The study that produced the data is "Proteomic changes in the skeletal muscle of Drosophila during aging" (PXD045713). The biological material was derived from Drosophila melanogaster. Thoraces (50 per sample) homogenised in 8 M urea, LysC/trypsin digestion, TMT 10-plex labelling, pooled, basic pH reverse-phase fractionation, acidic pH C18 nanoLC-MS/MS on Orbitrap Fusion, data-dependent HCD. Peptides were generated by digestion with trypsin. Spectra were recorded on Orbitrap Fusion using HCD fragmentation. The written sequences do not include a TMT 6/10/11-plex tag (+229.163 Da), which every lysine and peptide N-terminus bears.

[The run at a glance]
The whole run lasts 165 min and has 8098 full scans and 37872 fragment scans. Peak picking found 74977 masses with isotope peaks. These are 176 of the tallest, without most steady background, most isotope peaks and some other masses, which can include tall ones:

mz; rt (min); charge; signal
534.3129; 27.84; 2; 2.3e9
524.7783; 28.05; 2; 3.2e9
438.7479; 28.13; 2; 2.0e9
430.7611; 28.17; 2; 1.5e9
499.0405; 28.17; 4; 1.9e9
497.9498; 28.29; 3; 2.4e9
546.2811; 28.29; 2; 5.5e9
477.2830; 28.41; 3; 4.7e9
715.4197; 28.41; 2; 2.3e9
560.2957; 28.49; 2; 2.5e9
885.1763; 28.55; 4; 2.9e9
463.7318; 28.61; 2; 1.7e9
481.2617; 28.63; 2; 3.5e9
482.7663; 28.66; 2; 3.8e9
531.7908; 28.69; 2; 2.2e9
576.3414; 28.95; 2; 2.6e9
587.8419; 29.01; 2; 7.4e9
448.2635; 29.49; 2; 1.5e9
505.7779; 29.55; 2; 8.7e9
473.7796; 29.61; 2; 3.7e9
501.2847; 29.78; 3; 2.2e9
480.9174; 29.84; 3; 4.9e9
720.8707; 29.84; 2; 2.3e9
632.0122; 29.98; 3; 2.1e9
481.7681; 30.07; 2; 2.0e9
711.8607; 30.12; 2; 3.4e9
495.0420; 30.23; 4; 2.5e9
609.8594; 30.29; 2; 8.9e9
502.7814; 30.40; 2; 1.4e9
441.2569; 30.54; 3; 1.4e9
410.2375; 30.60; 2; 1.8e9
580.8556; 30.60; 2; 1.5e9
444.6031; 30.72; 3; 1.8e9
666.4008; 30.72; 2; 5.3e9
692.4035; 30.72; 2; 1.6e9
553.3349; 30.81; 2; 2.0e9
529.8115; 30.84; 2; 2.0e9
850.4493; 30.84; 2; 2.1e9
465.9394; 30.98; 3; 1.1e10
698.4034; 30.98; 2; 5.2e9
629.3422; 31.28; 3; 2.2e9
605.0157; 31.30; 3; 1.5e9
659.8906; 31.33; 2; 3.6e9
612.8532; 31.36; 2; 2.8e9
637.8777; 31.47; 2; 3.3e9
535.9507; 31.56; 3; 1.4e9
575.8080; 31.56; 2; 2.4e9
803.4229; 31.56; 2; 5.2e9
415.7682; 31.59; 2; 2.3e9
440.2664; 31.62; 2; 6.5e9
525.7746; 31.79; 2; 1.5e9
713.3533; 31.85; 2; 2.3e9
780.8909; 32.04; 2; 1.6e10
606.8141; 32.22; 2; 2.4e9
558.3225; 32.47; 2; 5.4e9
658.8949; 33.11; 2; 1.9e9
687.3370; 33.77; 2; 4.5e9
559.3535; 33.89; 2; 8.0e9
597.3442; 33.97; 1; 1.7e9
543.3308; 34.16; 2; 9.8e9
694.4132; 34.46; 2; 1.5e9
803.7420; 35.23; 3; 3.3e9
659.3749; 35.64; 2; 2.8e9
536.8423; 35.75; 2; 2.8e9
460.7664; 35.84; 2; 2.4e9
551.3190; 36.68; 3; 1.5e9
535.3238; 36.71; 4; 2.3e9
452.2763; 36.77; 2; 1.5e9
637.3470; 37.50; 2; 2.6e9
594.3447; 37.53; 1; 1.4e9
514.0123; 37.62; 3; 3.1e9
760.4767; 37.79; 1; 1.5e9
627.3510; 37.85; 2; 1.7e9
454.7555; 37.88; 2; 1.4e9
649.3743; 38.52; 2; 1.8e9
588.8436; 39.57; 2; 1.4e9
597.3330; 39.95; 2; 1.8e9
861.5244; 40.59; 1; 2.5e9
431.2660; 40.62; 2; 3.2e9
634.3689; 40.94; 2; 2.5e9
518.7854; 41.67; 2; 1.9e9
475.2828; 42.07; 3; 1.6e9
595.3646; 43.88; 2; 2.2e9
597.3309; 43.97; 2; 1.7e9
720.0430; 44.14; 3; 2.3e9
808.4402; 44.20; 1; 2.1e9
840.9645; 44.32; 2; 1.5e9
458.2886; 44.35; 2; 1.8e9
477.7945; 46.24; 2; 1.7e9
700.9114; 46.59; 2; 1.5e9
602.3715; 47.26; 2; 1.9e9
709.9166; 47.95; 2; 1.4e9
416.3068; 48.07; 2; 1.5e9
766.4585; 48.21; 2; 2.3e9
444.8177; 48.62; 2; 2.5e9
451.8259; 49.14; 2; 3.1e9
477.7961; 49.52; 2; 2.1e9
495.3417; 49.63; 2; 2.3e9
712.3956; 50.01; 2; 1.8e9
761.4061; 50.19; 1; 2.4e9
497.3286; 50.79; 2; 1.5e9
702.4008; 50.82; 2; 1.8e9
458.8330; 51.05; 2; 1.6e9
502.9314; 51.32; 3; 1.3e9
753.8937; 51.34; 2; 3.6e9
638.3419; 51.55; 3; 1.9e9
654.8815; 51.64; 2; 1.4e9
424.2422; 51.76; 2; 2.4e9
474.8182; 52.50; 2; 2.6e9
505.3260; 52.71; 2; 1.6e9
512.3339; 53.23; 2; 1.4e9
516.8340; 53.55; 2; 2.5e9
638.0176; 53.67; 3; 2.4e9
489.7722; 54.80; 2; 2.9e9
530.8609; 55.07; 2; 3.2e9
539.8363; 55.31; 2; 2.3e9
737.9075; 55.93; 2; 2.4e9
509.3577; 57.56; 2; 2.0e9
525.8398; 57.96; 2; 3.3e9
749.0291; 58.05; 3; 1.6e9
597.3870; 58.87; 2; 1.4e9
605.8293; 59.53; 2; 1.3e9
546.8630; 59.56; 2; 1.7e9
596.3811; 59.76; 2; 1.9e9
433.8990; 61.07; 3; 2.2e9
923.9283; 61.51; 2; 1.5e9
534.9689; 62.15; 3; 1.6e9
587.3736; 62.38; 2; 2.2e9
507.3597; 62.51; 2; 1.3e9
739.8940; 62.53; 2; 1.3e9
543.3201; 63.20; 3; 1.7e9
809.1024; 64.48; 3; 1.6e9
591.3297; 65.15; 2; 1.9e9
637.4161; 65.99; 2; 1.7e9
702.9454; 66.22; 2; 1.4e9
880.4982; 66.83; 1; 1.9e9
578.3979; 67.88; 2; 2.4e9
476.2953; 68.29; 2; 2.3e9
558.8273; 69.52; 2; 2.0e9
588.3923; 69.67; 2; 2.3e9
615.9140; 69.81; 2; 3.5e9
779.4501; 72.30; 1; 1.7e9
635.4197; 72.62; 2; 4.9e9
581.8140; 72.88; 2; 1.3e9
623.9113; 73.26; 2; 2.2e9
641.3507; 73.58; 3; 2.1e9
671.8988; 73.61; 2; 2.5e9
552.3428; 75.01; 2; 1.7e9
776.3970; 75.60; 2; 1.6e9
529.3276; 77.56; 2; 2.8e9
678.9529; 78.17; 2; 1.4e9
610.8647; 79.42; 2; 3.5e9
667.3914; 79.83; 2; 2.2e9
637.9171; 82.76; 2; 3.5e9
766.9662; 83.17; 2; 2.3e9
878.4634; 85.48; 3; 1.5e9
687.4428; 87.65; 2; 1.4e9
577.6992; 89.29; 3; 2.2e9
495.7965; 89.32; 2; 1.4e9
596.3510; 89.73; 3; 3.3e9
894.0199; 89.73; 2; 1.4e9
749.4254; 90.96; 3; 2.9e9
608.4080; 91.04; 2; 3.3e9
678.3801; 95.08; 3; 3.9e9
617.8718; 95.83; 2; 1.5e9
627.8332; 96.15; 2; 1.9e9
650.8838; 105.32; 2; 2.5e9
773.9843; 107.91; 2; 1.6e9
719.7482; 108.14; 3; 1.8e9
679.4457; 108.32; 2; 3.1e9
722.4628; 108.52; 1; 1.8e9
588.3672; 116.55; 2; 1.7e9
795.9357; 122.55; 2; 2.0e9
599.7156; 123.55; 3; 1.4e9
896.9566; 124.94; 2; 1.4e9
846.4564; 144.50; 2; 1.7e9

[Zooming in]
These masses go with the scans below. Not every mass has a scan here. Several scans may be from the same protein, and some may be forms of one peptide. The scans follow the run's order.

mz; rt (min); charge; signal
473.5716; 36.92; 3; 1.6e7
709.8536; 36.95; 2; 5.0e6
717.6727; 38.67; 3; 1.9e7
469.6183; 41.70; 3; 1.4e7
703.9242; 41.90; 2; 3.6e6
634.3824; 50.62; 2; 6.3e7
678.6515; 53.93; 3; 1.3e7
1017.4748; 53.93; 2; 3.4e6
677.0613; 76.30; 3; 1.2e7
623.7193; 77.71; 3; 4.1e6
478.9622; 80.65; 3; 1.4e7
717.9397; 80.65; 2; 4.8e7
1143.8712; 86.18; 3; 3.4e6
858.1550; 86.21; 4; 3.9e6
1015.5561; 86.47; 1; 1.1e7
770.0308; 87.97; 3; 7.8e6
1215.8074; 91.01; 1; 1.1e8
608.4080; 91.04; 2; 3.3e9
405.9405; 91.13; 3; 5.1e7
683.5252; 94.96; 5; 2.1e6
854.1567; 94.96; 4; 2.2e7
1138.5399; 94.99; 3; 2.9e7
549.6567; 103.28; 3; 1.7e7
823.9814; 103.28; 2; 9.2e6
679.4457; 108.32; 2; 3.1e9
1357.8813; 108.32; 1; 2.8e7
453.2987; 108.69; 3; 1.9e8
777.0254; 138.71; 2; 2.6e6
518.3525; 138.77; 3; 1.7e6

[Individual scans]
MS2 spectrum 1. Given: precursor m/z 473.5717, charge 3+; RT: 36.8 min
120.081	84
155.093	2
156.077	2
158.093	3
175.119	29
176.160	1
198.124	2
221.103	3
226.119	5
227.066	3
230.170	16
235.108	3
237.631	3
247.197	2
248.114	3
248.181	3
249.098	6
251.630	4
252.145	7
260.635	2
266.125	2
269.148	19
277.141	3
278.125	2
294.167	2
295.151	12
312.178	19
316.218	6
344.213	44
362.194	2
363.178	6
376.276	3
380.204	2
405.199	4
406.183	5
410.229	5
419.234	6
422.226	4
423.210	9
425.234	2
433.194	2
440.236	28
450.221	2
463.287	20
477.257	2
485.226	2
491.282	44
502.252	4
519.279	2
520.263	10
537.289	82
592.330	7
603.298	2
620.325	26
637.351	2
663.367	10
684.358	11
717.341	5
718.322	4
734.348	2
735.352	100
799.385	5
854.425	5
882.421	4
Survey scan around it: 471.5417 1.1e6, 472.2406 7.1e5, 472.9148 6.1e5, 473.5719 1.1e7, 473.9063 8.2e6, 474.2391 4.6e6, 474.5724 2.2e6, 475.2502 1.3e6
Annotation:
* 120.081 = imm F
* 158.093 = y1-17
* 175.119 = y1
* 198.124 = PQ-28 internal
* 226.119 = PQ internal
* 230.170 = tag ion
* 260.635 = y4-17^2+
* 266.125 = QH internal
* 269.148 = y4^2+
* 294.167 = y2-18
* 295.151 = y2-17
* 312.178 = y2
* 316.218 = a1
* 344.213 = b1
* 363.178 = PQH internal
* 422.226 = y3-18
* 423.210 = y3-17
* 440.236 = y3
* 463.287 = a2
* 491.282 = b2
* 519.279 = y4-18
* 520.263 = y4-17
* 537.289 = y4
* 592.330 = a3
* 603.298 = b3-17
* 620.325 = b3
* 684.358 = y5
* 717.341 = b4-18
* 718.322 = b4-17
* 735.352 = b4
* 799.385 = y6
* 854.425 = a5
* 882.421 = b5
Peptide call: NFEDFPQHR
Chance of being right: 99%
From: Exportin-1 (emb, Q9TVM2)

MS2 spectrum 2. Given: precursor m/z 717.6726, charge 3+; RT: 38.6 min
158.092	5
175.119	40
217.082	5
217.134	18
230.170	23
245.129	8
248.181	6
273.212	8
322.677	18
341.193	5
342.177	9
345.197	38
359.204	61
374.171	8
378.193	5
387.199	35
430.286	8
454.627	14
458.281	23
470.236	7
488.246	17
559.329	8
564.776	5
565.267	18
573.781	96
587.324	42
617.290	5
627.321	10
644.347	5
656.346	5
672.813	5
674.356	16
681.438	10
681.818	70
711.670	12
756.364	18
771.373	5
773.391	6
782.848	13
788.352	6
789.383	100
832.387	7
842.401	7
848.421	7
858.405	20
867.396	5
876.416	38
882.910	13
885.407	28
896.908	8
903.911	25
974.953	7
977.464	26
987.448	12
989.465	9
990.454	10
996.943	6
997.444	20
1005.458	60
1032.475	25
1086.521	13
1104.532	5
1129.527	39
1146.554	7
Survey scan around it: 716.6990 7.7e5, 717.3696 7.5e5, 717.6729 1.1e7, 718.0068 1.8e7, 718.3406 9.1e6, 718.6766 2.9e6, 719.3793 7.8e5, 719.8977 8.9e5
Annotation:
* 158.092 = y1-17
* 175.119 = y1
* 217.082 = ES internal
* 217.134 = PF-28 internal
* 230.170 = tag ion
* 245.129 = PF internal
* 322.677 = y5^2+
* 341.193 = y3-18
* 342.177 = y3-17
* 345.197 = b1
* 359.204 = y3
* 374.171 = EPF internal
* 378.193 = y6-18^2+
* 387.199 = y6^2+
* 430.286 = a2
* 458.281 = b2
* 470.236 = y4-18
* 488.246 = y4
* 559.329 = a3
* 564.776 = y9-18^2+
* 565.267 = y9-17^2+
* 573.781 = y9^2+
* 587.324 = b3
* 627.321 = y5-17
* 644.347 = y5
* 656.346 = b4-18
* 672.813 = y11-18^2+
* 674.356 = b4
* 681.818 = y11^2+
* 711.670 = p-18^3+
* 756.364 = y6-17
* 771.373 = b5-18
* 773.391 = y6
* 782.848 = y13^2+
* 788.352 = PFEERE internal
* 789.383 = b5
* 832.387 = b12^2+
* 848.421 = a6
* 858.405 = b6-18
* 876.416 = b6
* 885.407 = y7-17
* 896.908 = b13^2+
* 903.911 = y15^2+
* 977.464 = a7
* 987.448 = b7-18
* 1005.458 = b7
* 1032.475 = y8-17
* 1129.527 = y9-17
* 1146.554 = y9
Peptide call: DLESDSEPFEEREPSR
Chance of being right: 99%
From: Scribble, isoform N (scrib, A0A0B4K6I1)

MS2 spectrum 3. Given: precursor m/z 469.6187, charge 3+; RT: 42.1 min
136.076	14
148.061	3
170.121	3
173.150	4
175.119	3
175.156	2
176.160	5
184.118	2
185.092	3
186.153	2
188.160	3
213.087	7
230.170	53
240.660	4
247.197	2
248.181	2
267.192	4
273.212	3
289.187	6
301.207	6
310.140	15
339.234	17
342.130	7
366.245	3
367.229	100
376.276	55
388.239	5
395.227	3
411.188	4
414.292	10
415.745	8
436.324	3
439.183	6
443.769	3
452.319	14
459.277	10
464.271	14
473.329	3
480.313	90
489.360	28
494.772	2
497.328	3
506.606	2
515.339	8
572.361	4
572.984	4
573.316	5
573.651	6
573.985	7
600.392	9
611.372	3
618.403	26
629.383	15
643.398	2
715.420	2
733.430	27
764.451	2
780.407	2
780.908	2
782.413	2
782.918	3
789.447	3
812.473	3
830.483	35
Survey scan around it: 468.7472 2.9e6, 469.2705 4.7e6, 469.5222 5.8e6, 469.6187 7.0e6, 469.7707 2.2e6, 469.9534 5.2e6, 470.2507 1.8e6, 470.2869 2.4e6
Annotation:
* 184.118 = b1^2+
* 185.092 = PD-28 internal
* 213.087 = PD internal
* 230.170 = tag ion
* 240.660 = b2^2+
* 289.187 = b3^2+
* 310.140 = PPD internal
* 339.234 = a1
* 342.130 = PDE internal
* 367.229 = b1
* 376.276 = y1
* 395.227 = b5^2+
* 415.745 = y5^2+
* 439.183 = PPDE internal
* 452.319 = a2
* 464.271 = y6^2+
* 480.313 = b2
* 489.360 = y2
* 600.392 = y3-18
* 618.403 = y3
* 715.420 = y4-18
* 733.430 = y4
* 789.447 = b5
* 812.473 = y5-18
* 830.483 = y5
Peptide call: HLPPDELK
Chance of being right: 99%
From: Beta-ureidopropionase (pyd3, Q6NP10)

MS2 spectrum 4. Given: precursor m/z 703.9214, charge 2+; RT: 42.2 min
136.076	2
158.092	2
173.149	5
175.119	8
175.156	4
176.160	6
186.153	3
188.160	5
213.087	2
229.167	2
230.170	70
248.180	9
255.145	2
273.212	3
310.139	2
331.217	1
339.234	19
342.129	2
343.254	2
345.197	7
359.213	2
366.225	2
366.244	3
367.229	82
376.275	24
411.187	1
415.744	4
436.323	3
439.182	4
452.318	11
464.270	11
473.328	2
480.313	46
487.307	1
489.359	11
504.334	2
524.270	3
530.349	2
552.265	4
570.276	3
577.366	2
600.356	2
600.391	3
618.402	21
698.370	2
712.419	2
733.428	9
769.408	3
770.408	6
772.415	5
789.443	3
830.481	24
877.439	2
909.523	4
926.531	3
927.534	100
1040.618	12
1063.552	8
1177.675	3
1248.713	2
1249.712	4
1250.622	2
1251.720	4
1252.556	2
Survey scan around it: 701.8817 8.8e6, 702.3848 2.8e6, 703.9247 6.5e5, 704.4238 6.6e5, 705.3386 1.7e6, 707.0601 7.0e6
The same neutral mass as scan 3, at another charge and at about the same time. Shared peaks include that scan's b5, y1, y2, y3, y4, y5, y5^2+ and y6^2+.
Annotation:
* 213.087 = PD internal
* 230.170 = tag ion
* 310.139 = PPD internal
* 339.234 = a1
* 342.129 = PDE internal
* 367.229 = b1
* 376.275 = y1
* 415.744 = y5^2+
* 439.182 = PPDE internal
* 452.318 = a2
* 464.270 = y6^2+
* 480.313 = b2
* 489.359 = y2
* 552.265 = PPDEL internal
* 577.366 = b3
* 600.391 = y3-18
* 618.402 = y3
* 733.428 = y4
* 789.443 = b5
* 830.481 = y5
* 909.523 = y6-18
* 927.534 = y6
* 1040.618 = y7
Peptide call: HLPPDELK
Chance of being right: 99%
From: Beta-ureidopropionase (pyd3, Q6NP10)

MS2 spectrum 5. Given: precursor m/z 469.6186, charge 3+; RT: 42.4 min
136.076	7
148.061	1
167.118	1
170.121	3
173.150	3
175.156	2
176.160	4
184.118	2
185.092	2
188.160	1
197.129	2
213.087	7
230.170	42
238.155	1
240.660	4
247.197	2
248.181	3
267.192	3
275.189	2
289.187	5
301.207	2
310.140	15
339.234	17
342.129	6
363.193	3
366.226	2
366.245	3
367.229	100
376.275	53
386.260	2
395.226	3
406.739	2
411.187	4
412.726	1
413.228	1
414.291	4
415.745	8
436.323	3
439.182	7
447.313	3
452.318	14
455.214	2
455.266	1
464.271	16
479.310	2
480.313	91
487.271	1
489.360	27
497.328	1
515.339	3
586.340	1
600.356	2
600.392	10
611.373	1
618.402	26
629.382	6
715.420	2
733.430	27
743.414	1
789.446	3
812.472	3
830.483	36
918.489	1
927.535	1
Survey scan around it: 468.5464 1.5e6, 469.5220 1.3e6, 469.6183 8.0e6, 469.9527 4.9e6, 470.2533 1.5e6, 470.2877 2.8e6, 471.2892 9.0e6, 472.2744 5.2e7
The same precursor as scan 3 and at about the same time. The peaks in common include that scan's b5^2+, y1, y2, y3, y4, y5, y5^2+ and y6^2+.
Annotation:
* 184.118 = b1^2+
* 185.092 = PD-28 internal
* 213.087 = PD internal
* 230.170 = tag ion
* 240.660 = b2^2+
* 289.187 = b3^2+
* 310.140 = PPD internal
* 339.234 = a1
* 342.129 = PDE internal
* 367.229 = b1
* 376.275 = y1
* 395.226 = b5^2+
* 406.739 = y5-18^2+
* 415.745 = y5^2+
* 439.182 = PPDE internal
* 452.318 = a2
* 455.214 = PDEL internal
* 455.266 = y6-18^2+
* 464.271 = y6^2+
* 480.313 = b2
* 489.360 = y2
* 600.392 = y3-18
* 618.402 = y3
* 715.420 = y4-18
* 733.430 = y4
* 789.446 = b5
* 812.472 = y5-18
* 830.483 = y5
* 918.489 = b6
* 927.535 = y6
Peptide call: HLPPDELK
Chance of being right: 99%
From: Beta-ureidopropionase (pyd3, Q6NP10)

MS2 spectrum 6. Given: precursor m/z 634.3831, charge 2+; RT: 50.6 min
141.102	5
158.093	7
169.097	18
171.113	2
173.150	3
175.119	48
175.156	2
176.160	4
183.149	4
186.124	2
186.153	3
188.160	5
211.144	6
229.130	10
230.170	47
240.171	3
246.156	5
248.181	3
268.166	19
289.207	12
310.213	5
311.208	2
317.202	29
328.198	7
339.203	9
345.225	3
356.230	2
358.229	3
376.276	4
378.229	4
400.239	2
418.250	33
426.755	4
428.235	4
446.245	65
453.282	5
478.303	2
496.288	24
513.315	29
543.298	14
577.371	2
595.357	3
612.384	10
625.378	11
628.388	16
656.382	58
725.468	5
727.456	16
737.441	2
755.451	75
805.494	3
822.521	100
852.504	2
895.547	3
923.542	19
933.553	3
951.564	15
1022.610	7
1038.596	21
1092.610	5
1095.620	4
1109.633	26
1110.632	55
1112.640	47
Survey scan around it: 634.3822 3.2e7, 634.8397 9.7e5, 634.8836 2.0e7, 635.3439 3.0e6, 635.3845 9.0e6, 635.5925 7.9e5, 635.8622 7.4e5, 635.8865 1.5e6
Annotation:
* 141.102 = PA-28 internal
* 158.093 = y1-17
* 169.097 = PA internal
* 171.113 = AV internal
* 175.119 = y1
* 183.149 = PI-28 internal
* 211.144 = PI internal
* 229.130 = y2-17
* 230.170 = tag ion
* 246.156 = y2
* 268.166 = VPA internal
* 289.207 = a1
* 310.213 = PIV internal
* 317.202 = b1
* 328.198 = y3-17
* 339.203 = PAVA internal
* 345.225 = y3
* 418.250 = a2
* 428.235 = b2-18
* 446.245 = b2
* 478.303 = PIVPA internal
* 496.288 = y5-17
* 513.315 = y5
* 543.298 = b3
* 577.371 = PIVPAV internal
* 595.357 = y6-17
* 612.384 = y6
* 625.378 = p-18^2+
* 628.388 = a4
* 656.382 = b4
* 725.468 = y7
* 727.456 = a5
* 737.441 = b5-18
* 755.451 = b5
* 805.494 = y8-17
* 822.521 = y8
* 852.504 = b6
* 895.547 = a7
* 923.542 = b7
* 933.553 = y9-18
* 951.564 = y9
* 1022.610 = b8
Peptide call: SEPIVPAVAR
Chance of being right: 99%
From: Scribble, isoform N (scrib, A0A0B4K6I1)

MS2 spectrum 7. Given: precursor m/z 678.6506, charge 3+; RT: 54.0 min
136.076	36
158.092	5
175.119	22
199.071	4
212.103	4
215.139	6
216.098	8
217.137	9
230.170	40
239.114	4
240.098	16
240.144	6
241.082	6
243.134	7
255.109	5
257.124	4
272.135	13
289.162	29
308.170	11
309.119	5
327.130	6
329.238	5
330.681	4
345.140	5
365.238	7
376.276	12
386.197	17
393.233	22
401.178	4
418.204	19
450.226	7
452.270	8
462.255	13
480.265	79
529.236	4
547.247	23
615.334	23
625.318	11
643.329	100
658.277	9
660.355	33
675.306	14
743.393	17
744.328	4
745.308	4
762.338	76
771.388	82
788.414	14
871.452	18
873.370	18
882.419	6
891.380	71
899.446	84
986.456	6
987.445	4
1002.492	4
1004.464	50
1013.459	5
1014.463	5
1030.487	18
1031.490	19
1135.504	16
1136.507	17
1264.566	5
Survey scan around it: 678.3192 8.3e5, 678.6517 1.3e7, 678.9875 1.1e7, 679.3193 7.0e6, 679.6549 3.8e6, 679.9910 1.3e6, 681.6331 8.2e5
Annotation:
* 136.076 = imm Y
* 158.092 = y1-17
* 175.119 = y1
* 215.139 = LE-28 internal
* 216.098 = SQ internal
* 230.170 = tag ion
* 243.134 = LE internal
* 257.124 = QQ internal
* 272.135 = y2-17
* 289.162 = y2
* 327.130 = ESQ-18 internal
* 345.140 = ESQ internal
* 365.238 = a1
* 393.233 = b1
* 401.178 = y3-17
* 418.204 = y3
* 452.270 = a2
* 462.255 = b2-18
* 480.265 = b2
* 529.236 = y4-18
* 547.247 = y4
* 615.334 = a3
* 625.318 = b3-18
* 643.329 = b3
* 658.277 = y5-17
* 675.306 = y5
* 743.393 = a4
* 744.328 = y6-18
* 745.308 = y6-17
* 762.338 = y6
* 771.388 = b4
* 871.452 = a5
* 873.370 = y7-18
* 882.419 = b5-17
* 891.380 = y7
* 899.446 = b5
* 986.456 = y8-18
* 987.445 = y8-17
* 1002.492 = a6
* 1004.464 = y8
* 1013.459 = b6-17
* 1014.463 = b6-17 isotope
* 1030.487 = b6
* 1031.490 = b6 isotope
* 1135.504 = y9
* 1136.507 = y9 isotope
Peptide call: YSYQQMLESQEENR
Chance of being right: 99%
From: Scribble, isoform N (scrib, A0A0B4K6I1)

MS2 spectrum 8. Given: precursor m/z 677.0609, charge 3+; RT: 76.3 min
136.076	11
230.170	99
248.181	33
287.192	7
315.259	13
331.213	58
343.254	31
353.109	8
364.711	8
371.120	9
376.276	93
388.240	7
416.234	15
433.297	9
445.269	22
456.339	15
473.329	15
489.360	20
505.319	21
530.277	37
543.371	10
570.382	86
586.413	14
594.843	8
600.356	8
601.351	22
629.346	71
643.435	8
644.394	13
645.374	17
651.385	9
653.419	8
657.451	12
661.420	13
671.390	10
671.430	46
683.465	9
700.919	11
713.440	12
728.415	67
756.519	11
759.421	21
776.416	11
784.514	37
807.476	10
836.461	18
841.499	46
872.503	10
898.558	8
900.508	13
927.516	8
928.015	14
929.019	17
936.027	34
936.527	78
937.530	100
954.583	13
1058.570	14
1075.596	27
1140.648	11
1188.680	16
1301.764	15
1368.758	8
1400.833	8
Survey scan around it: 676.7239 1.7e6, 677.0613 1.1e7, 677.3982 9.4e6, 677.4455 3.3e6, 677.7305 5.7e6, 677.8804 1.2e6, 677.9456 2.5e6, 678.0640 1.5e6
Annotation:
* 230.170 = tag ion
* 287.192 = b1
* 331.213 = y3^2+
* 376.276 = y1
* 388.240 = a2
* 416.234 = b2
* 445.269 = y5^2+
* 505.319 = y2
* 530.277 = b3
* 594.843 = y8^2+
* 601.351 = a4
* 629.346 = b4
* 644.394 = y3-17
* 651.385 = y9^2+
* 661.420 = y3
* 671.390 = p-17^3+
* 700.919 = y10^2+
* 728.415 = b5
* 759.421 = y4-17
* 807.476 = y12^2+
* 841.499 = b6
* 872.503 = y5-17
* 954.583 = b7
* 1058.570 = y7-17
* 1075.596 = y7
* 1140.648 = b9
* 1188.680 = y8
* 1301.764 = y9
* 1368.758 = b11
* 1400.833 = y10
Peptide call: GENVVLLGEIDREK
Chance of being right: 99%
From: U6 snRNA-associated Sm-like protein LSm1 (CG4279, Q4V6R8)
Probable co-eluting peptide: LISQIPPK, 2+, precursor 677.45. Ions: b2 456.339, y2 473.329, b3 543.371, y3 570.382, b4 671.430, y4 683.465, b5 784.514, y6 898.558

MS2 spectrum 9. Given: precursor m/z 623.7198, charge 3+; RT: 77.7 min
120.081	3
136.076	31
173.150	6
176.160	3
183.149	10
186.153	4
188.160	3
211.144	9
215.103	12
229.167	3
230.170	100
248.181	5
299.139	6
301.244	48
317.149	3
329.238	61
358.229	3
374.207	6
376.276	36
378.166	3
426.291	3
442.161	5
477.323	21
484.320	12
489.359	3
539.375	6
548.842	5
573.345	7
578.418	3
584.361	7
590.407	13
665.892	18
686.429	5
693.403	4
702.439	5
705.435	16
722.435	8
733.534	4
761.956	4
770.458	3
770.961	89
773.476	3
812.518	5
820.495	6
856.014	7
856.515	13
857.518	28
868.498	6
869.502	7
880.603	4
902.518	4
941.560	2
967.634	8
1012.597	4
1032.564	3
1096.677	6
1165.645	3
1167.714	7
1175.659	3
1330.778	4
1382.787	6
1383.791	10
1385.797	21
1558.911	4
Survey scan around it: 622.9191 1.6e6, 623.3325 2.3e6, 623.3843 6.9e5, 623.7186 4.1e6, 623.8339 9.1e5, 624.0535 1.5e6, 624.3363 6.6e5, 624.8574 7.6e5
Annotation:
* 120.081 = imm F
* 136.076 = imm Y
* 183.149 = PL-28 internal
* 211.144 = PL internal
* 230.170 = tag ion
* 301.244 = a1
* 329.238 = b1
* 374.207 = PLY internal
* 376.276 = y1
* 426.291 = b2
* 484.320 = y4^2+
* 539.375 = b3
* 548.842 = y5^2+
* 584.361 = y6^2+
* 665.892 = y7^2+
* 702.439 = b4
* 722.435 = y8^2+
* 733.534 = y2
* 761.956 = y9-18^2+
* 770.961 = y9^2+
* 773.476 = b5
* 880.603 = y3
* 902.518 = b6
* 967.634 = y4
* 1096.677 = y5
* 1167.714 = y6
* 1330.778 = y7
Peptide call: VPLYAESFKK
Chance of being right: 99%
From: Beta-ureidopropionase (pyd3, Q6NP10)

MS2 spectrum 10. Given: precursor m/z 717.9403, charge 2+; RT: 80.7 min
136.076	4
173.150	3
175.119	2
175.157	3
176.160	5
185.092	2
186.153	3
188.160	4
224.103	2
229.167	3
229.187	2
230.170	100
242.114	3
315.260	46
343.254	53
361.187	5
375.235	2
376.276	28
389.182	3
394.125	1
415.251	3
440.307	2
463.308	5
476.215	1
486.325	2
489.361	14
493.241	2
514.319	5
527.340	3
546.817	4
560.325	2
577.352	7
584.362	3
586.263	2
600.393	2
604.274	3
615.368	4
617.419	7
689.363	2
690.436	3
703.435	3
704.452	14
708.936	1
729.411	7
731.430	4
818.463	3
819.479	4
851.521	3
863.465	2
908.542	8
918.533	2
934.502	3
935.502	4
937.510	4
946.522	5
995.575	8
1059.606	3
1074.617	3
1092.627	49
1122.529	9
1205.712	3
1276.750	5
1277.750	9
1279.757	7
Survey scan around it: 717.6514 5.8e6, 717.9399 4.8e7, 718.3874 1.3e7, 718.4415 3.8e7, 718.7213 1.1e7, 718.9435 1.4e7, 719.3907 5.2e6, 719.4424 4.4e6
Annotation:
* 185.092 = PS internal
* 224.103 = PSG-18 internal
* 230.170 = tag ion
* 242.114 = PSG internal
* 315.260 = a1
* 343.254 = b1
* 376.276 = y1
* 389.182 = PSGF internal
* 440.307 = b2
* 476.215 = PSGFS internal
* 489.361 = y2
* 527.340 = b3
* 546.817 = y8^2+
* 584.362 = b4
* 600.393 = y3-17
* 604.274 = PSGFSQ internal
* 617.419 = y3
* 703.435 = a5
* 704.452 = y4
* 708.936 = p-18^2+
* 731.430 = b5
* 818.463 = b6
* 851.521 = y5
* 908.542 = y6
* 946.522 = b7
* 995.575 = y7
* 1059.606 = b8
* 1074.617 = y8-18
* 1092.627 = y8
Peptide call: LPSGFSQLK
Chance of being right: 99%
From: Scribble, isoform N (scrib, A0A0B4K6I1)
Probable co-eluting peptide: ANVTNYDDLVELNSK, 3+, precursor 718.39. Ions: b2 415.251, y2 463.308, b3 514.319, y3 577.352, b4 615.368, y4 690.436, b5 729.411, y5 819.479, b8 1122.529

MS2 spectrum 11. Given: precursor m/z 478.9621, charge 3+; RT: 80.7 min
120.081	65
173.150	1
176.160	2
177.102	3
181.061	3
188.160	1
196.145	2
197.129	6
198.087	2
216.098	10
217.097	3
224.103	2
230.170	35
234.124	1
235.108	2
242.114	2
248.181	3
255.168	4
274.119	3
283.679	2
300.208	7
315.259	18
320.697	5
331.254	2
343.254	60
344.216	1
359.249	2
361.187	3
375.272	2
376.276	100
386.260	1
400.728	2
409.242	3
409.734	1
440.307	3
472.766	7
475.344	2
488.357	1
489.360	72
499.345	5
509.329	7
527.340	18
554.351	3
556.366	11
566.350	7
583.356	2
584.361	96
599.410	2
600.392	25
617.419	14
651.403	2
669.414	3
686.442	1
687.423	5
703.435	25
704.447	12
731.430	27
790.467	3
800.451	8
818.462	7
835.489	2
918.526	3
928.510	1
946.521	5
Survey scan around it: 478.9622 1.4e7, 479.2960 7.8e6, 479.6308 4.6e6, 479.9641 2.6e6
Same neutral mass as scan 10, in a different charge state and at about the same time. Shared peaks include scan 10's b4, b5, b6, b7, y1, y2, y3 and y4.
Annotation:
* 120.081 = imm F
* 198.087 = SQ-18 internal
* 216.098 = SQ internal
* 217.097 = FS-18 internal
* 224.103 = PSG-18 internal
* 230.170 = tag ion
* 235.108 = FS internal
* 242.114 = PSG internal
* 315.259 = a1
* 343.254 = b1
* 344.216 = y4-17^2+
* 359.249 = y1-17
* 376.276 = y1
* 440.307 = b2
* 489.360 = y2
* 499.345 = a3
* 509.329 = b3-18
* 527.340 = b3
* 556.366 = a4
* 566.350 = b4-18
* 584.361 = b4
* 599.410 = y3-18
* 600.392 = y3-17
* 617.419 = y3
* 686.442 = y4-18
* 687.423 = y4-17
* 703.435 = a5
* 704.447 = y4
* 731.430 = b5
* 790.467 = a6
* 800.451 = b6-18
* 818.462 = b6
* 918.526 = a7
* 928.510 = b7-18
* 946.521 = b7
Peptide call: LPSGFSQLK
Chance of being right: 99%
From: Scribble, isoform N (scrib, A0A0B4K6I1)

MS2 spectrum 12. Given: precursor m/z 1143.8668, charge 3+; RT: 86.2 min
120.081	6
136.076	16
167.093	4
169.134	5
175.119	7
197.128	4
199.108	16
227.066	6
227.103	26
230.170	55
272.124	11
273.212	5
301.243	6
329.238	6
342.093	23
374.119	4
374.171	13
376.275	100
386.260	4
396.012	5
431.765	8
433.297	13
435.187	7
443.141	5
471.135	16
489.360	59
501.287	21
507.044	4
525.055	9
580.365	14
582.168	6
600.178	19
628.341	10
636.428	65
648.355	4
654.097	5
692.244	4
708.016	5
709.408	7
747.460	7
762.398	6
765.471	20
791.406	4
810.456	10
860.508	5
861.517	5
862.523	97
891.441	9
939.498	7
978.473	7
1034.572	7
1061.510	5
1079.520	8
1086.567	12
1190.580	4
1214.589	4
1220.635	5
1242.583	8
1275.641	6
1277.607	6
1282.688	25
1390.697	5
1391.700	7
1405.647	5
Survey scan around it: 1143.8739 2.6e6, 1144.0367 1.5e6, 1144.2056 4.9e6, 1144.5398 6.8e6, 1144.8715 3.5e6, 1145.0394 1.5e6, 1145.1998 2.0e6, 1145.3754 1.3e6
Annotation:
* 120.081 = imm F
* 136.076 = imm Y
* 230.170 = tag ion
* 301.243 = a1
* 329.238 = b1
* 376.275 = y1
* 386.260 = b2
* 433.297 = y2
* 435.187 = TEFG internal
* 501.287 = b3
* 580.365 = y3
* 648.355 = b4
* 709.408 = y4
* 762.398 = b5
* 810.456 = y5
* 891.441 = b6
* 939.498 = y6
* 978.473 = b7
* 1061.510 = b8-18
* 1079.520 = b8
* 1086.567 = y7
* 1214.589 = a9
* 1242.583 = b9
* 1282.688 = y9
* 1405.647 = b10
Peptide call: VGDFNESTYYM(ox)EGNTGHPVFETEFGK
Chance of being right: 99%
From: Beta-ureidopropionase (pyd3, Q6NP10)

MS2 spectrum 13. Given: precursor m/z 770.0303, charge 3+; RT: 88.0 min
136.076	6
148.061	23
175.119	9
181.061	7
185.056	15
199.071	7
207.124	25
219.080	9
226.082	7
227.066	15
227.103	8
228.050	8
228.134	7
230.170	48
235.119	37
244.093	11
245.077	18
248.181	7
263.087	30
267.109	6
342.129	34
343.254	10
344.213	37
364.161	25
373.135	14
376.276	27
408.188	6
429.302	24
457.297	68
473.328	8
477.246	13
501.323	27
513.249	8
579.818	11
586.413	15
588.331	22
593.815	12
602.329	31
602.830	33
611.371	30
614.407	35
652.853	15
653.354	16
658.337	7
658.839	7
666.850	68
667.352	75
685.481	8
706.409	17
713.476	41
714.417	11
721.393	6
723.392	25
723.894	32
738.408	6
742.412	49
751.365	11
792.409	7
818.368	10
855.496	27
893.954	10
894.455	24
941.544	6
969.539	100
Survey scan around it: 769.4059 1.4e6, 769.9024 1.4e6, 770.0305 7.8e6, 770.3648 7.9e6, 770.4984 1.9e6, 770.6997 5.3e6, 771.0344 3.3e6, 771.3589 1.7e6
Annotation:
* 148.061 = y1
* 207.124 = PH-28 internal
* 227.103 = PE internal
* 228.134 = LN internal
* 230.170 = tag ion
* 235.119 = PH internal
* 244.093 = QD internal
* 245.077 = y2-18
* 263.087 = y2
* 267.109 = HE internal
* 342.129 = PED internal
* 344.213 = b1
* 364.161 = PHE internal
* 373.135 = y3-18
* 429.302 = a2
* 457.297 = b2
* 477.246 = PHEL internal
* 513.249 = PGMLN internal
* 593.815 = b9-17^2+
* 602.329 = b9^2+
* 602.830 = b9^2+ isotope
* 611.371 = b4
* 658.337 = b10-17^2+
* 658.839 = b10-17^2+ isotope
* 666.850 = b10^2+
* 667.352 = b10^2+ isotope
* 714.417 = a5
* 723.392 = b11^2+
* 723.894 = b11^2+ isotope
* 742.412 = b5
* 855.496 = b6
* 893.954 = b14^2+
* 941.544 = a7
* 969.539 = b7
Peptide call: NIPGMLNPHELPEDMQDE
Chance of being right: 99%
From: Exportin-1 (emb, Q9TVM2)

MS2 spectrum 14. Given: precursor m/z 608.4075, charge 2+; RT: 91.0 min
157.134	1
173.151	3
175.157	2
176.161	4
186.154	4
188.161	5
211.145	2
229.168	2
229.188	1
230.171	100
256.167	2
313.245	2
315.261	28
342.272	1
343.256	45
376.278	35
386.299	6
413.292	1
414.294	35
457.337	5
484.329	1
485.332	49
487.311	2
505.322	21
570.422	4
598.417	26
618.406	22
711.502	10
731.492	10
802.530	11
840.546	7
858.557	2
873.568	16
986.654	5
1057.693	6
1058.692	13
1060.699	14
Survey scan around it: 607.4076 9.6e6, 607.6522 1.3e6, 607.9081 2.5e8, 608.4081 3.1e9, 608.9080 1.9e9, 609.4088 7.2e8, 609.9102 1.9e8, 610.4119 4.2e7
Annotation:
* 230.171 = tag ion
* 256.167 = AAI internal
* 315.261 = a1
* 343.256 = b1
* 376.278 = y1
* 386.299 = a2
* 414.294 = b2
* 457.337 = a3
* 485.332 = b3
* 487.311 = y2-18
* 505.322 = y2
* 570.422 = a4
* 598.417 = b4
* 618.406 = y3
* 711.502 = b5
* 731.492 = y4
* 802.530 = y5
* 840.546 = b6
* 873.568 = y6
Peptide call: LAAILEK
Chance of being right: 85%
Could also be: IAALLEK, probability 10%
These differ only by I and L, which have the same mass.
From: Glycogen phosphorylase (Glyp, Q9XTL9)

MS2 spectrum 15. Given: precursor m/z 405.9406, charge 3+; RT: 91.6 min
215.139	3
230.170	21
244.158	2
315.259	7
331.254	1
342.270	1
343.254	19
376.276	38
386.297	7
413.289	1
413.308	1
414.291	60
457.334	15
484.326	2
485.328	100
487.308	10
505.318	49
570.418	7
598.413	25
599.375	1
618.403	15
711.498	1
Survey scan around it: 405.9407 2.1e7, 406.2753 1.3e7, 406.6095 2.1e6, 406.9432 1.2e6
The same neutral mass as scan 14, at another charge. The peaks in common include that scan's b1, b2, b3, b4, b5, y1, y2 and y3.
Annotation:
* 230.170 = tag ion
* 244.158 = y2-18^2+
* 315.259 = a1
* 343.254 = b1
* 376.276 = y1
* 386.297 = a2
* 414.291 = b2
* 457.334 = a3
* 485.328 = b3
* 487.308 = y2-18
* 505.318 = y2
* 570.418 = a4
* 598.413 = b4
* 618.403 = y3
* 711.498 = b5
Peptide call: LAAILEK
Chance of being right: 85%
Could also be: IAALLEK, probability 10%
These differ only by I and L, which have the same mass.
From: Glycogen phosphorylase (Glyp, Q9XTL9)

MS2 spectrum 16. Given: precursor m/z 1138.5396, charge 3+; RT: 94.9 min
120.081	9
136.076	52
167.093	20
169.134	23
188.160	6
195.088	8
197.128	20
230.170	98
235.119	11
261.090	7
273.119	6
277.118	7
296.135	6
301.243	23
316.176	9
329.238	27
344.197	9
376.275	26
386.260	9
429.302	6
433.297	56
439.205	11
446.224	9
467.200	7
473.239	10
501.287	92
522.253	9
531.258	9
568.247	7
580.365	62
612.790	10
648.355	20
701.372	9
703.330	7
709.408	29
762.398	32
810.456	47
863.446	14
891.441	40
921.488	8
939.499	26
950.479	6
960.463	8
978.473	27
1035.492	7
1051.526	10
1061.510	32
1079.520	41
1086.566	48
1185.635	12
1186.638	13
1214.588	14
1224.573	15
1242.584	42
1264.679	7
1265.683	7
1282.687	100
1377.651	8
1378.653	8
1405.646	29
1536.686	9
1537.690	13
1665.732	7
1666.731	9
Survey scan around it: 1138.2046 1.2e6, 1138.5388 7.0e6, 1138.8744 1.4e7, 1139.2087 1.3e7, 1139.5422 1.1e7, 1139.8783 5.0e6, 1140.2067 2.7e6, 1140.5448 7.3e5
Compared with scan 12, the neutral mass is about 15.98 Da lighter. The peaks in common include that scan's y1, y2, y3, y4, y5, y6, y7 and y9.
Annotation:
* 120.081 = imm F
* 136.076 = imm Y
* 167.093 = GH-28 internal
* 169.134 = PV-28 internal
* 195.088 = GH internal
* 197.128 = PV internal
* 230.170 = tag ion
* 235.119 = HP internal
* 261.090 = ME internal
* 273.119 = GNT internal
* 277.118 = FE internal
* 296.135 = TGH internal
* 301.243 = a1
* 329.238 = b1
* 344.197 = PVF internal
* 376.275 = y1
* 386.260 = b2
* 433.297 = y2
* 473.239 = PVFE internal
* 501.287 = b3
* 580.365 = y3
* 648.355 = b4
* 701.372 = y10-18^2+
* 703.330 = PVFETE internal
* 709.408 = y4
* 762.398 = b5
* 810.456 = y5
* 863.446 = a6
* 891.441 = b6
* 921.488 = y6-18
* 939.499 = y6
* 950.479 = a7
* 960.463 = b7-18
* 978.473 = b7
* 1051.526 = a8
* 1061.510 = b8-18
* 1079.520 = b8
* 1086.566 = y7
* 1185.635 = y8
* 1186.638 = y8 isotope
* 1214.588 = a9
* 1224.573 = b9-18
* 1242.584 = b9
* 1264.679 = y9-18
* 1265.683 = y9-18 isotope
* 1282.687 = y9
* 1377.651 = a10
* 1378.653 = a10 isotope
* 1405.646 = b10
* 1536.686 = b11
* 1537.690 = b11 isotope
* 1665.732 = b12
* 1666.731 = b12 isotope
Peptide call: VGDFNESTYYMEGNTGHPVFETEFGK
Chance of being right: 99%
From: Beta-ureidopropionase (pyd3, Q6NP10)

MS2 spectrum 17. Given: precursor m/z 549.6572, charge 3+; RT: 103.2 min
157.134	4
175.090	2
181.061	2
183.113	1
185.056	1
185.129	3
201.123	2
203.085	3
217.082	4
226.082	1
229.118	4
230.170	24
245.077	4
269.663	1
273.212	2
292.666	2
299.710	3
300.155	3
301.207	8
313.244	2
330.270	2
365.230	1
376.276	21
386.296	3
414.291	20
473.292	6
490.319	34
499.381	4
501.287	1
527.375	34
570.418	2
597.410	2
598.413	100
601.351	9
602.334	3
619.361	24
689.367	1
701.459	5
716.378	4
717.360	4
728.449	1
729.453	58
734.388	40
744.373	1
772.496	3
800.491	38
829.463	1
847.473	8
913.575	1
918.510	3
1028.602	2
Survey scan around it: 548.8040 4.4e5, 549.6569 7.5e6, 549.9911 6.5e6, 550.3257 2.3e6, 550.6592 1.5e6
Annotation:
* 157.134 = IA-28 internal
* 175.090 = AM-28 internal
* 185.129 = IA internal
* 201.123 = LD-28 internal
* 203.085 = AM internal
* 217.082 = DE-28 internal
* 229.118 = LD internal
* 230.170 = tag ion
* 245.077 = DE internal
* 273.212 = a1
* 300.155 = ALD internal
* 301.207 = b1
* 376.276 = y1
* 386.296 = a2
* 414.291 = b2
* 473.292 = y2-17
* 490.319 = y2
* 499.381 = a3
* 527.375 = b3
* 570.418 = a4
* 598.413 = b4
* 601.351 = y3-18
* 602.334 = y3-17
* 619.361 = y3
* 701.459 = a5
* 716.378 = y4-18
* 717.360 = y4-17
* 729.453 = b5
* 734.388 = y4
* 772.496 = a6
* 800.491 = b6
* 829.463 = y5-18
* 847.473 = y5
* 913.575 = b7
* 918.510 = y6
* 1028.602 = b8
Peptide call: ALIAMALDENK
Chance of being right: 99%
From: Nuclear autoantigenic sperm protein homolog (Nasp, Q9I7K6)

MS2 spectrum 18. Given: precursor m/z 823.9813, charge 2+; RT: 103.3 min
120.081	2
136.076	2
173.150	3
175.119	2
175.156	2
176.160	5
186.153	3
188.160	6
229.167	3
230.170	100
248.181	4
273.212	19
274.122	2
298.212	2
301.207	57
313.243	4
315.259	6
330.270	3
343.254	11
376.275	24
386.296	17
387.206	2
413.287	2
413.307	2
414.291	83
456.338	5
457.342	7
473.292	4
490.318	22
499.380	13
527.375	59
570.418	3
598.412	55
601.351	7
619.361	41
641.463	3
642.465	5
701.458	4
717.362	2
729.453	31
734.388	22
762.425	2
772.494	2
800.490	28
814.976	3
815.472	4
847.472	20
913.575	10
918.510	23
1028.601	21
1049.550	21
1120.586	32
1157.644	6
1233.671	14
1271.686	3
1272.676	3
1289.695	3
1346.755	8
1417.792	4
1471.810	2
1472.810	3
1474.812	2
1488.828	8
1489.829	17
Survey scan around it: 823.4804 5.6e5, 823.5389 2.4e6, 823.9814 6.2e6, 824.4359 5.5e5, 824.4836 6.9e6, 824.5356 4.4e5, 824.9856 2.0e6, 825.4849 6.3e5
Same neutral mass as scan 17, in a different charge state and at about the same time. Recurring here: scan 17's b7, b8, y1, y2, y3, y4, y5 and y6.
Annotation:
* 230.170 = tag ion
* 273.212 = a1
* 274.122 = AMA internal
* 298.212 = LIA internal
* 301.207 = b1
* 376.275 = y1
* 386.296 = a2
* 387.206 = IAMA internal
* 414.291 = b2
* 473.292 = y2-17
* 490.318 = y2
* 499.380 = a3
* 527.375 = b3
* 570.418 = a4
* 598.412 = b4
* 601.351 = y3-18
* 619.361 = y3
* 701.458 = a5
* 717.362 = y4-17
* 729.453 = b5
* 734.388 = y4
* 772.494 = a6
* 800.490 = b6
* 814.976 = p-18^2+
* 815.472 = p-17^2+
* 847.472 = y5
* 913.575 = b7
* 918.510 = y6
* 1028.601 = b8
* 1049.550 = y7
* 1120.586 = y8
* 1157.644 = b9
* 1233.671 = y9
* 1271.686 = b10
* 1346.755 = y10
Peptide call: ALIAMALDENK
Chance of being right: 99%
From: Nuclear autoantigenic sperm protein homolog (Nasp, Q9I7K6)

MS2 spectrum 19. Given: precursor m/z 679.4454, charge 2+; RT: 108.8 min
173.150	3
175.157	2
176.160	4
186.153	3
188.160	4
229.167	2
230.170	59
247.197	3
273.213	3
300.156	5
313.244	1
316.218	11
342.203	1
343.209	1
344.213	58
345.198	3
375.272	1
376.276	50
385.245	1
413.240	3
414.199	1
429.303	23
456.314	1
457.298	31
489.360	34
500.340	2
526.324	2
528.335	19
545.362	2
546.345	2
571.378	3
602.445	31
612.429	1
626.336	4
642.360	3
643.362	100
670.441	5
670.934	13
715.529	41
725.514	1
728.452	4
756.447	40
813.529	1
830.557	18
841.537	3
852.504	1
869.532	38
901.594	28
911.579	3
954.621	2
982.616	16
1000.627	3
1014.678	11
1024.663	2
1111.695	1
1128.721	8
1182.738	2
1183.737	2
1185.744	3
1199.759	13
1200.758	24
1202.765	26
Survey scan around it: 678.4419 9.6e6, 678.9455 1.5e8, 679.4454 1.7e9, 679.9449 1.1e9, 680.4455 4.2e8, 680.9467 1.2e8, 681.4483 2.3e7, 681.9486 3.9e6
Annotation:
* 230.170 = tag ion
* 300.156 = IAD internal
* 316.218 = a1
* 342.203 = DIL internal
* 344.213 = b1
* 376.276 = y1
* 413.240 = IADI internal
* 429.303 = a2
* 457.298 = b2
* 489.360 = y2
* 500.340 = a3
* 528.335 = b3
* 602.445 = y3
* 626.336 = b4-17
* 643.362 = b4
* 670.441 = p-18^2+
* 670.934 = p-17^2+
* 715.529 = y4
* 728.452 = a5
* 756.447 = b5
* 813.529 = y5-17
* 830.557 = y5
* 841.537 = a6
* 852.504 = b6-17
* 869.532 = b6
* 901.594 = y6
* 954.621 = a7
* 982.616 = b7
* 1014.678 = y7
Peptide call: NIADILLK
Chance of being right: 99%
From: Glycogen phosphorylase (Glyp, Q9XTL9)

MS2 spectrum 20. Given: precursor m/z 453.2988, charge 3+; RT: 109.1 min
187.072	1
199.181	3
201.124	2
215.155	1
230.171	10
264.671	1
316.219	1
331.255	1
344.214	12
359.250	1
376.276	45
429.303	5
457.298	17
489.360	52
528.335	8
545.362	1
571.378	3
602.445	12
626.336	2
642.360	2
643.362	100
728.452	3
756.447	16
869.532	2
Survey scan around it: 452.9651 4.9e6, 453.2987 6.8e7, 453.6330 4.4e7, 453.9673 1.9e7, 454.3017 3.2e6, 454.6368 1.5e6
Same neutral mass as scan 19, in a different charge state and at about the same time. Shared peaks include scan 19's b2, b3, b4, b5, b6, y1, y2 and y3.
Annotation:
* 187.072 = AD internal
* 230.171 = tag ion
* 316.219 = a1
* 344.214 = b1
* 359.250 = y1-17
* 376.276 = y1
* 429.303 = a2
* 457.298 = b2
* 489.360 = y2
* 528.335 = b3
* 602.445 = y3
* 626.336 = b4-17
* 643.362 = b4
* 728.452 = a5
* 756.447 = b5
* 869.532 = b6
Peptide call: NIADILLK
Chance of being right: 99%
From: Glycogen phosphorylase (Glyp, Q9XTL9)

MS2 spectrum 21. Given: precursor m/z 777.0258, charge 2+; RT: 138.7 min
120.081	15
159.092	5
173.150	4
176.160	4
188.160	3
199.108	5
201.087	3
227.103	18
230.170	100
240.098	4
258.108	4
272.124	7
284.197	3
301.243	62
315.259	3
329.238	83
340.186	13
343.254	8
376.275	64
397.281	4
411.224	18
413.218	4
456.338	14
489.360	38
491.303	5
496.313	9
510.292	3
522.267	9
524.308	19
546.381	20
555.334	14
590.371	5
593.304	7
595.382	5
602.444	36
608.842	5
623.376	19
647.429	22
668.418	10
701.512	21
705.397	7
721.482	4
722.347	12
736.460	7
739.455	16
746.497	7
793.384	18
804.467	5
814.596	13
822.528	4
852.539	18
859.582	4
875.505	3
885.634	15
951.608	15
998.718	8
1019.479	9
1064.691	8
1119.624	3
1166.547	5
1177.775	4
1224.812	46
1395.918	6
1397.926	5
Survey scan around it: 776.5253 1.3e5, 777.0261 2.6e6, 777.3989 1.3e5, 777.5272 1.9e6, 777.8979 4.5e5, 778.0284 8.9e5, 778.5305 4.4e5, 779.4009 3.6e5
Annotation:
* 199.108 = PE-28 internal
* 227.103 = PE internal
* 230.170 = tag ion
* 284.197 = ALV internal
* 301.243 = a1
* 329.238 = b1
* 340.186 = PEI internal
* 376.275 = y1
* 397.281 = IALV internal
* 411.224 = PEIA internal
* 489.360 = y2
* 524.308 = PEIAL internal
* 555.334 = b3
* 602.444 = y3
* 623.376 = PEIALV internal
* 668.418 = b4
* 701.512 = y4
* 739.455 = b5
* 814.596 = y5
* 852.539 = b6
* 885.634 = y6
* 951.608 = b7
* 998.718 = y7
* 1064.691 = b8
* 1177.775 = b9
* 1224.812 = y9
Peptide call: VPEIALVIIK
Chance of being right: 99%
From: 5'-3' exoribonuclease 1 (pcm, Q9XZU2)

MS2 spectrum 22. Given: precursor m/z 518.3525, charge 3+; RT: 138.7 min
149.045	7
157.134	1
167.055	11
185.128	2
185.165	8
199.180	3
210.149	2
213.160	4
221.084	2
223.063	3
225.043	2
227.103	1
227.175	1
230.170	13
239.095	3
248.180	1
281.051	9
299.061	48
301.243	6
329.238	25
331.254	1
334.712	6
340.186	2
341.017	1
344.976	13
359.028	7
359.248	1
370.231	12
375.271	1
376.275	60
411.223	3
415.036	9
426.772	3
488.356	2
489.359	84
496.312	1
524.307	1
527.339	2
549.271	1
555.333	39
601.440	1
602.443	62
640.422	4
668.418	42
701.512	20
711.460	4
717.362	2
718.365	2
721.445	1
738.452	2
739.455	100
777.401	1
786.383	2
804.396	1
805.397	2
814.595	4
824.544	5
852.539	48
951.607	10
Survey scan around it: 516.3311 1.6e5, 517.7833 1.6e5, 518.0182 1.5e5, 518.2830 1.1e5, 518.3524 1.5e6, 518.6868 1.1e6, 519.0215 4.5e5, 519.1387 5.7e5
Same neutral mass as scan 21, at another charge and at about the same time. Shared peaks include that scan's b5, b6, b7, y1, y2, y3, y4 and y5.
Annotation:
* 157.134 = IA-28 internal
* 185.128 = IA internal
* 185.165 = LV-28 internal
* 199.180 = II-28 internal
* 213.160 = LV internal
* 227.103 = PE internal
* 227.175 = II internal
* 230.170 = tag ion
* 301.243 = a1
* 329.238 = b1
* 340.186 = PEI internal
* 359.248 = y1-17
* 376.275 = y1
* 411.223 = PEIA internal
* 489.359 = y2
* 524.307 = PEIAL internal
* 527.339 = a3
* 555.333 = b3
* 602.443 = y3
* 640.422 = a4
* 668.418 = b4
* 701.512 = y4
* 711.460 = a5
* 721.445 = b5-18
* 739.455 = b5
* 814.595 = y5
* 824.544 = a6
* 852.539 = b6
* 951.607 = b7
Peptide call: VPEIALVIIK
Chance of being right: 99%
From: 5'-3' exoribonuclease 1 (pcm, Q9XZU2)

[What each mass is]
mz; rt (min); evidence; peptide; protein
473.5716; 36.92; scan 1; NFEDFPQHR; emb
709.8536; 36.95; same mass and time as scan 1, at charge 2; NFEDFPQHR; emb
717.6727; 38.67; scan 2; DLESDSEPFEEREPSR; scrib
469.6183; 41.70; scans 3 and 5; HLPPDELK; pyd3
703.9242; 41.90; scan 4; HLPPDELK; pyd3
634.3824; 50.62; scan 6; SEPIVPAVAR; scrib
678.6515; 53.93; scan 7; YSYQQMLESQEENR; scrib
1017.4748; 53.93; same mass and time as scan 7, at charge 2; YSYQQMLESQEENR; scrib
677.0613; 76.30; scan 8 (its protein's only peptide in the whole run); GENVVLLGEIDREK; U6 snRNA-associated Sm-like protein LSm1 (Q4V6R8) (rests on one peptide)
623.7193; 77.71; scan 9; VPLYAESFKK; pyd3
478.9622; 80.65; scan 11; LPSGFSQLK; scrib
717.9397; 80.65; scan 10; LPSGFSQLK; scrib
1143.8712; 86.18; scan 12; VGDFNESTYYM(ox)EGNTGHPVFETEFGK; pyd3
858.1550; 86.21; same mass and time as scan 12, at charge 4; VGDFNESTYYM(ox)EGNTGHPVFETEFGK; pyd3
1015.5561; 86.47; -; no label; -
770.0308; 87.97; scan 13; NIPGMLNPHELPEDMQDE; emb
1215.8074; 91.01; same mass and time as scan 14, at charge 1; LAAILEK; Glyp
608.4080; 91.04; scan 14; LAAILEK; Glyp
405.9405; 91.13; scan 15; LAAILEK; Glyp
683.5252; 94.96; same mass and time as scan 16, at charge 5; VGDFNESTYYMEGNTGHPVFETEFGK; pyd3
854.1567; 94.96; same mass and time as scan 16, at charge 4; VGDFNESTYYMEGNTGHPVFETEFGK; pyd3
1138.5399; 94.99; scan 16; VGDFNESTYYMEGNTGHPVFETEFGK; pyd3
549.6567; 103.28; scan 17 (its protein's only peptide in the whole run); ALIAMALDENK; Nasp (rests on one peptide)
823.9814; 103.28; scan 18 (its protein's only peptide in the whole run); ALIAMALDENK; Nasp (rests on one peptide)
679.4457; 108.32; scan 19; NIADILLK; Glyp
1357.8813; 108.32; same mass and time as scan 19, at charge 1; NIADILLK; Glyp
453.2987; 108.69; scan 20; NIADILLK; Glyp
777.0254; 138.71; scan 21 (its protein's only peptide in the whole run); VPEIALVIIK; pcm (rests on one peptide)
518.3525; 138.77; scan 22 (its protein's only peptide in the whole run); VPEIALVIIK; pcm (rests on one peptide)

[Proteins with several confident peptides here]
- Scans 1 and 13: 2 peptides of Exportin-1 (emb, Q9TVM2). These scans cover residues 830-838 and 1046-1063 of its 1063 residues.
- Scans 2, 6, 7, 10 and 11: 4 peptides of Scribble, isoform N (scrib, A0A0B4K6I1). These scans cover residues 121-129, 455-470, 1737-1750 and 1920-1929 of its 2554 residues.
- Scans 3, 4, 5, 9, 12 and 16: 3 peptides of Beta-ureidopropionase (pyd3, Q6NP10). These scans cover residues 38-45, 225-250 and 385-394 of its 408 residues.
- Scans 14, 15, 19 and 20: 2 peptides of Glycogen phosphorylase (Glyp, Q9XTL9). These scans cover residues 546-552 and 761-768 of its 844 residues.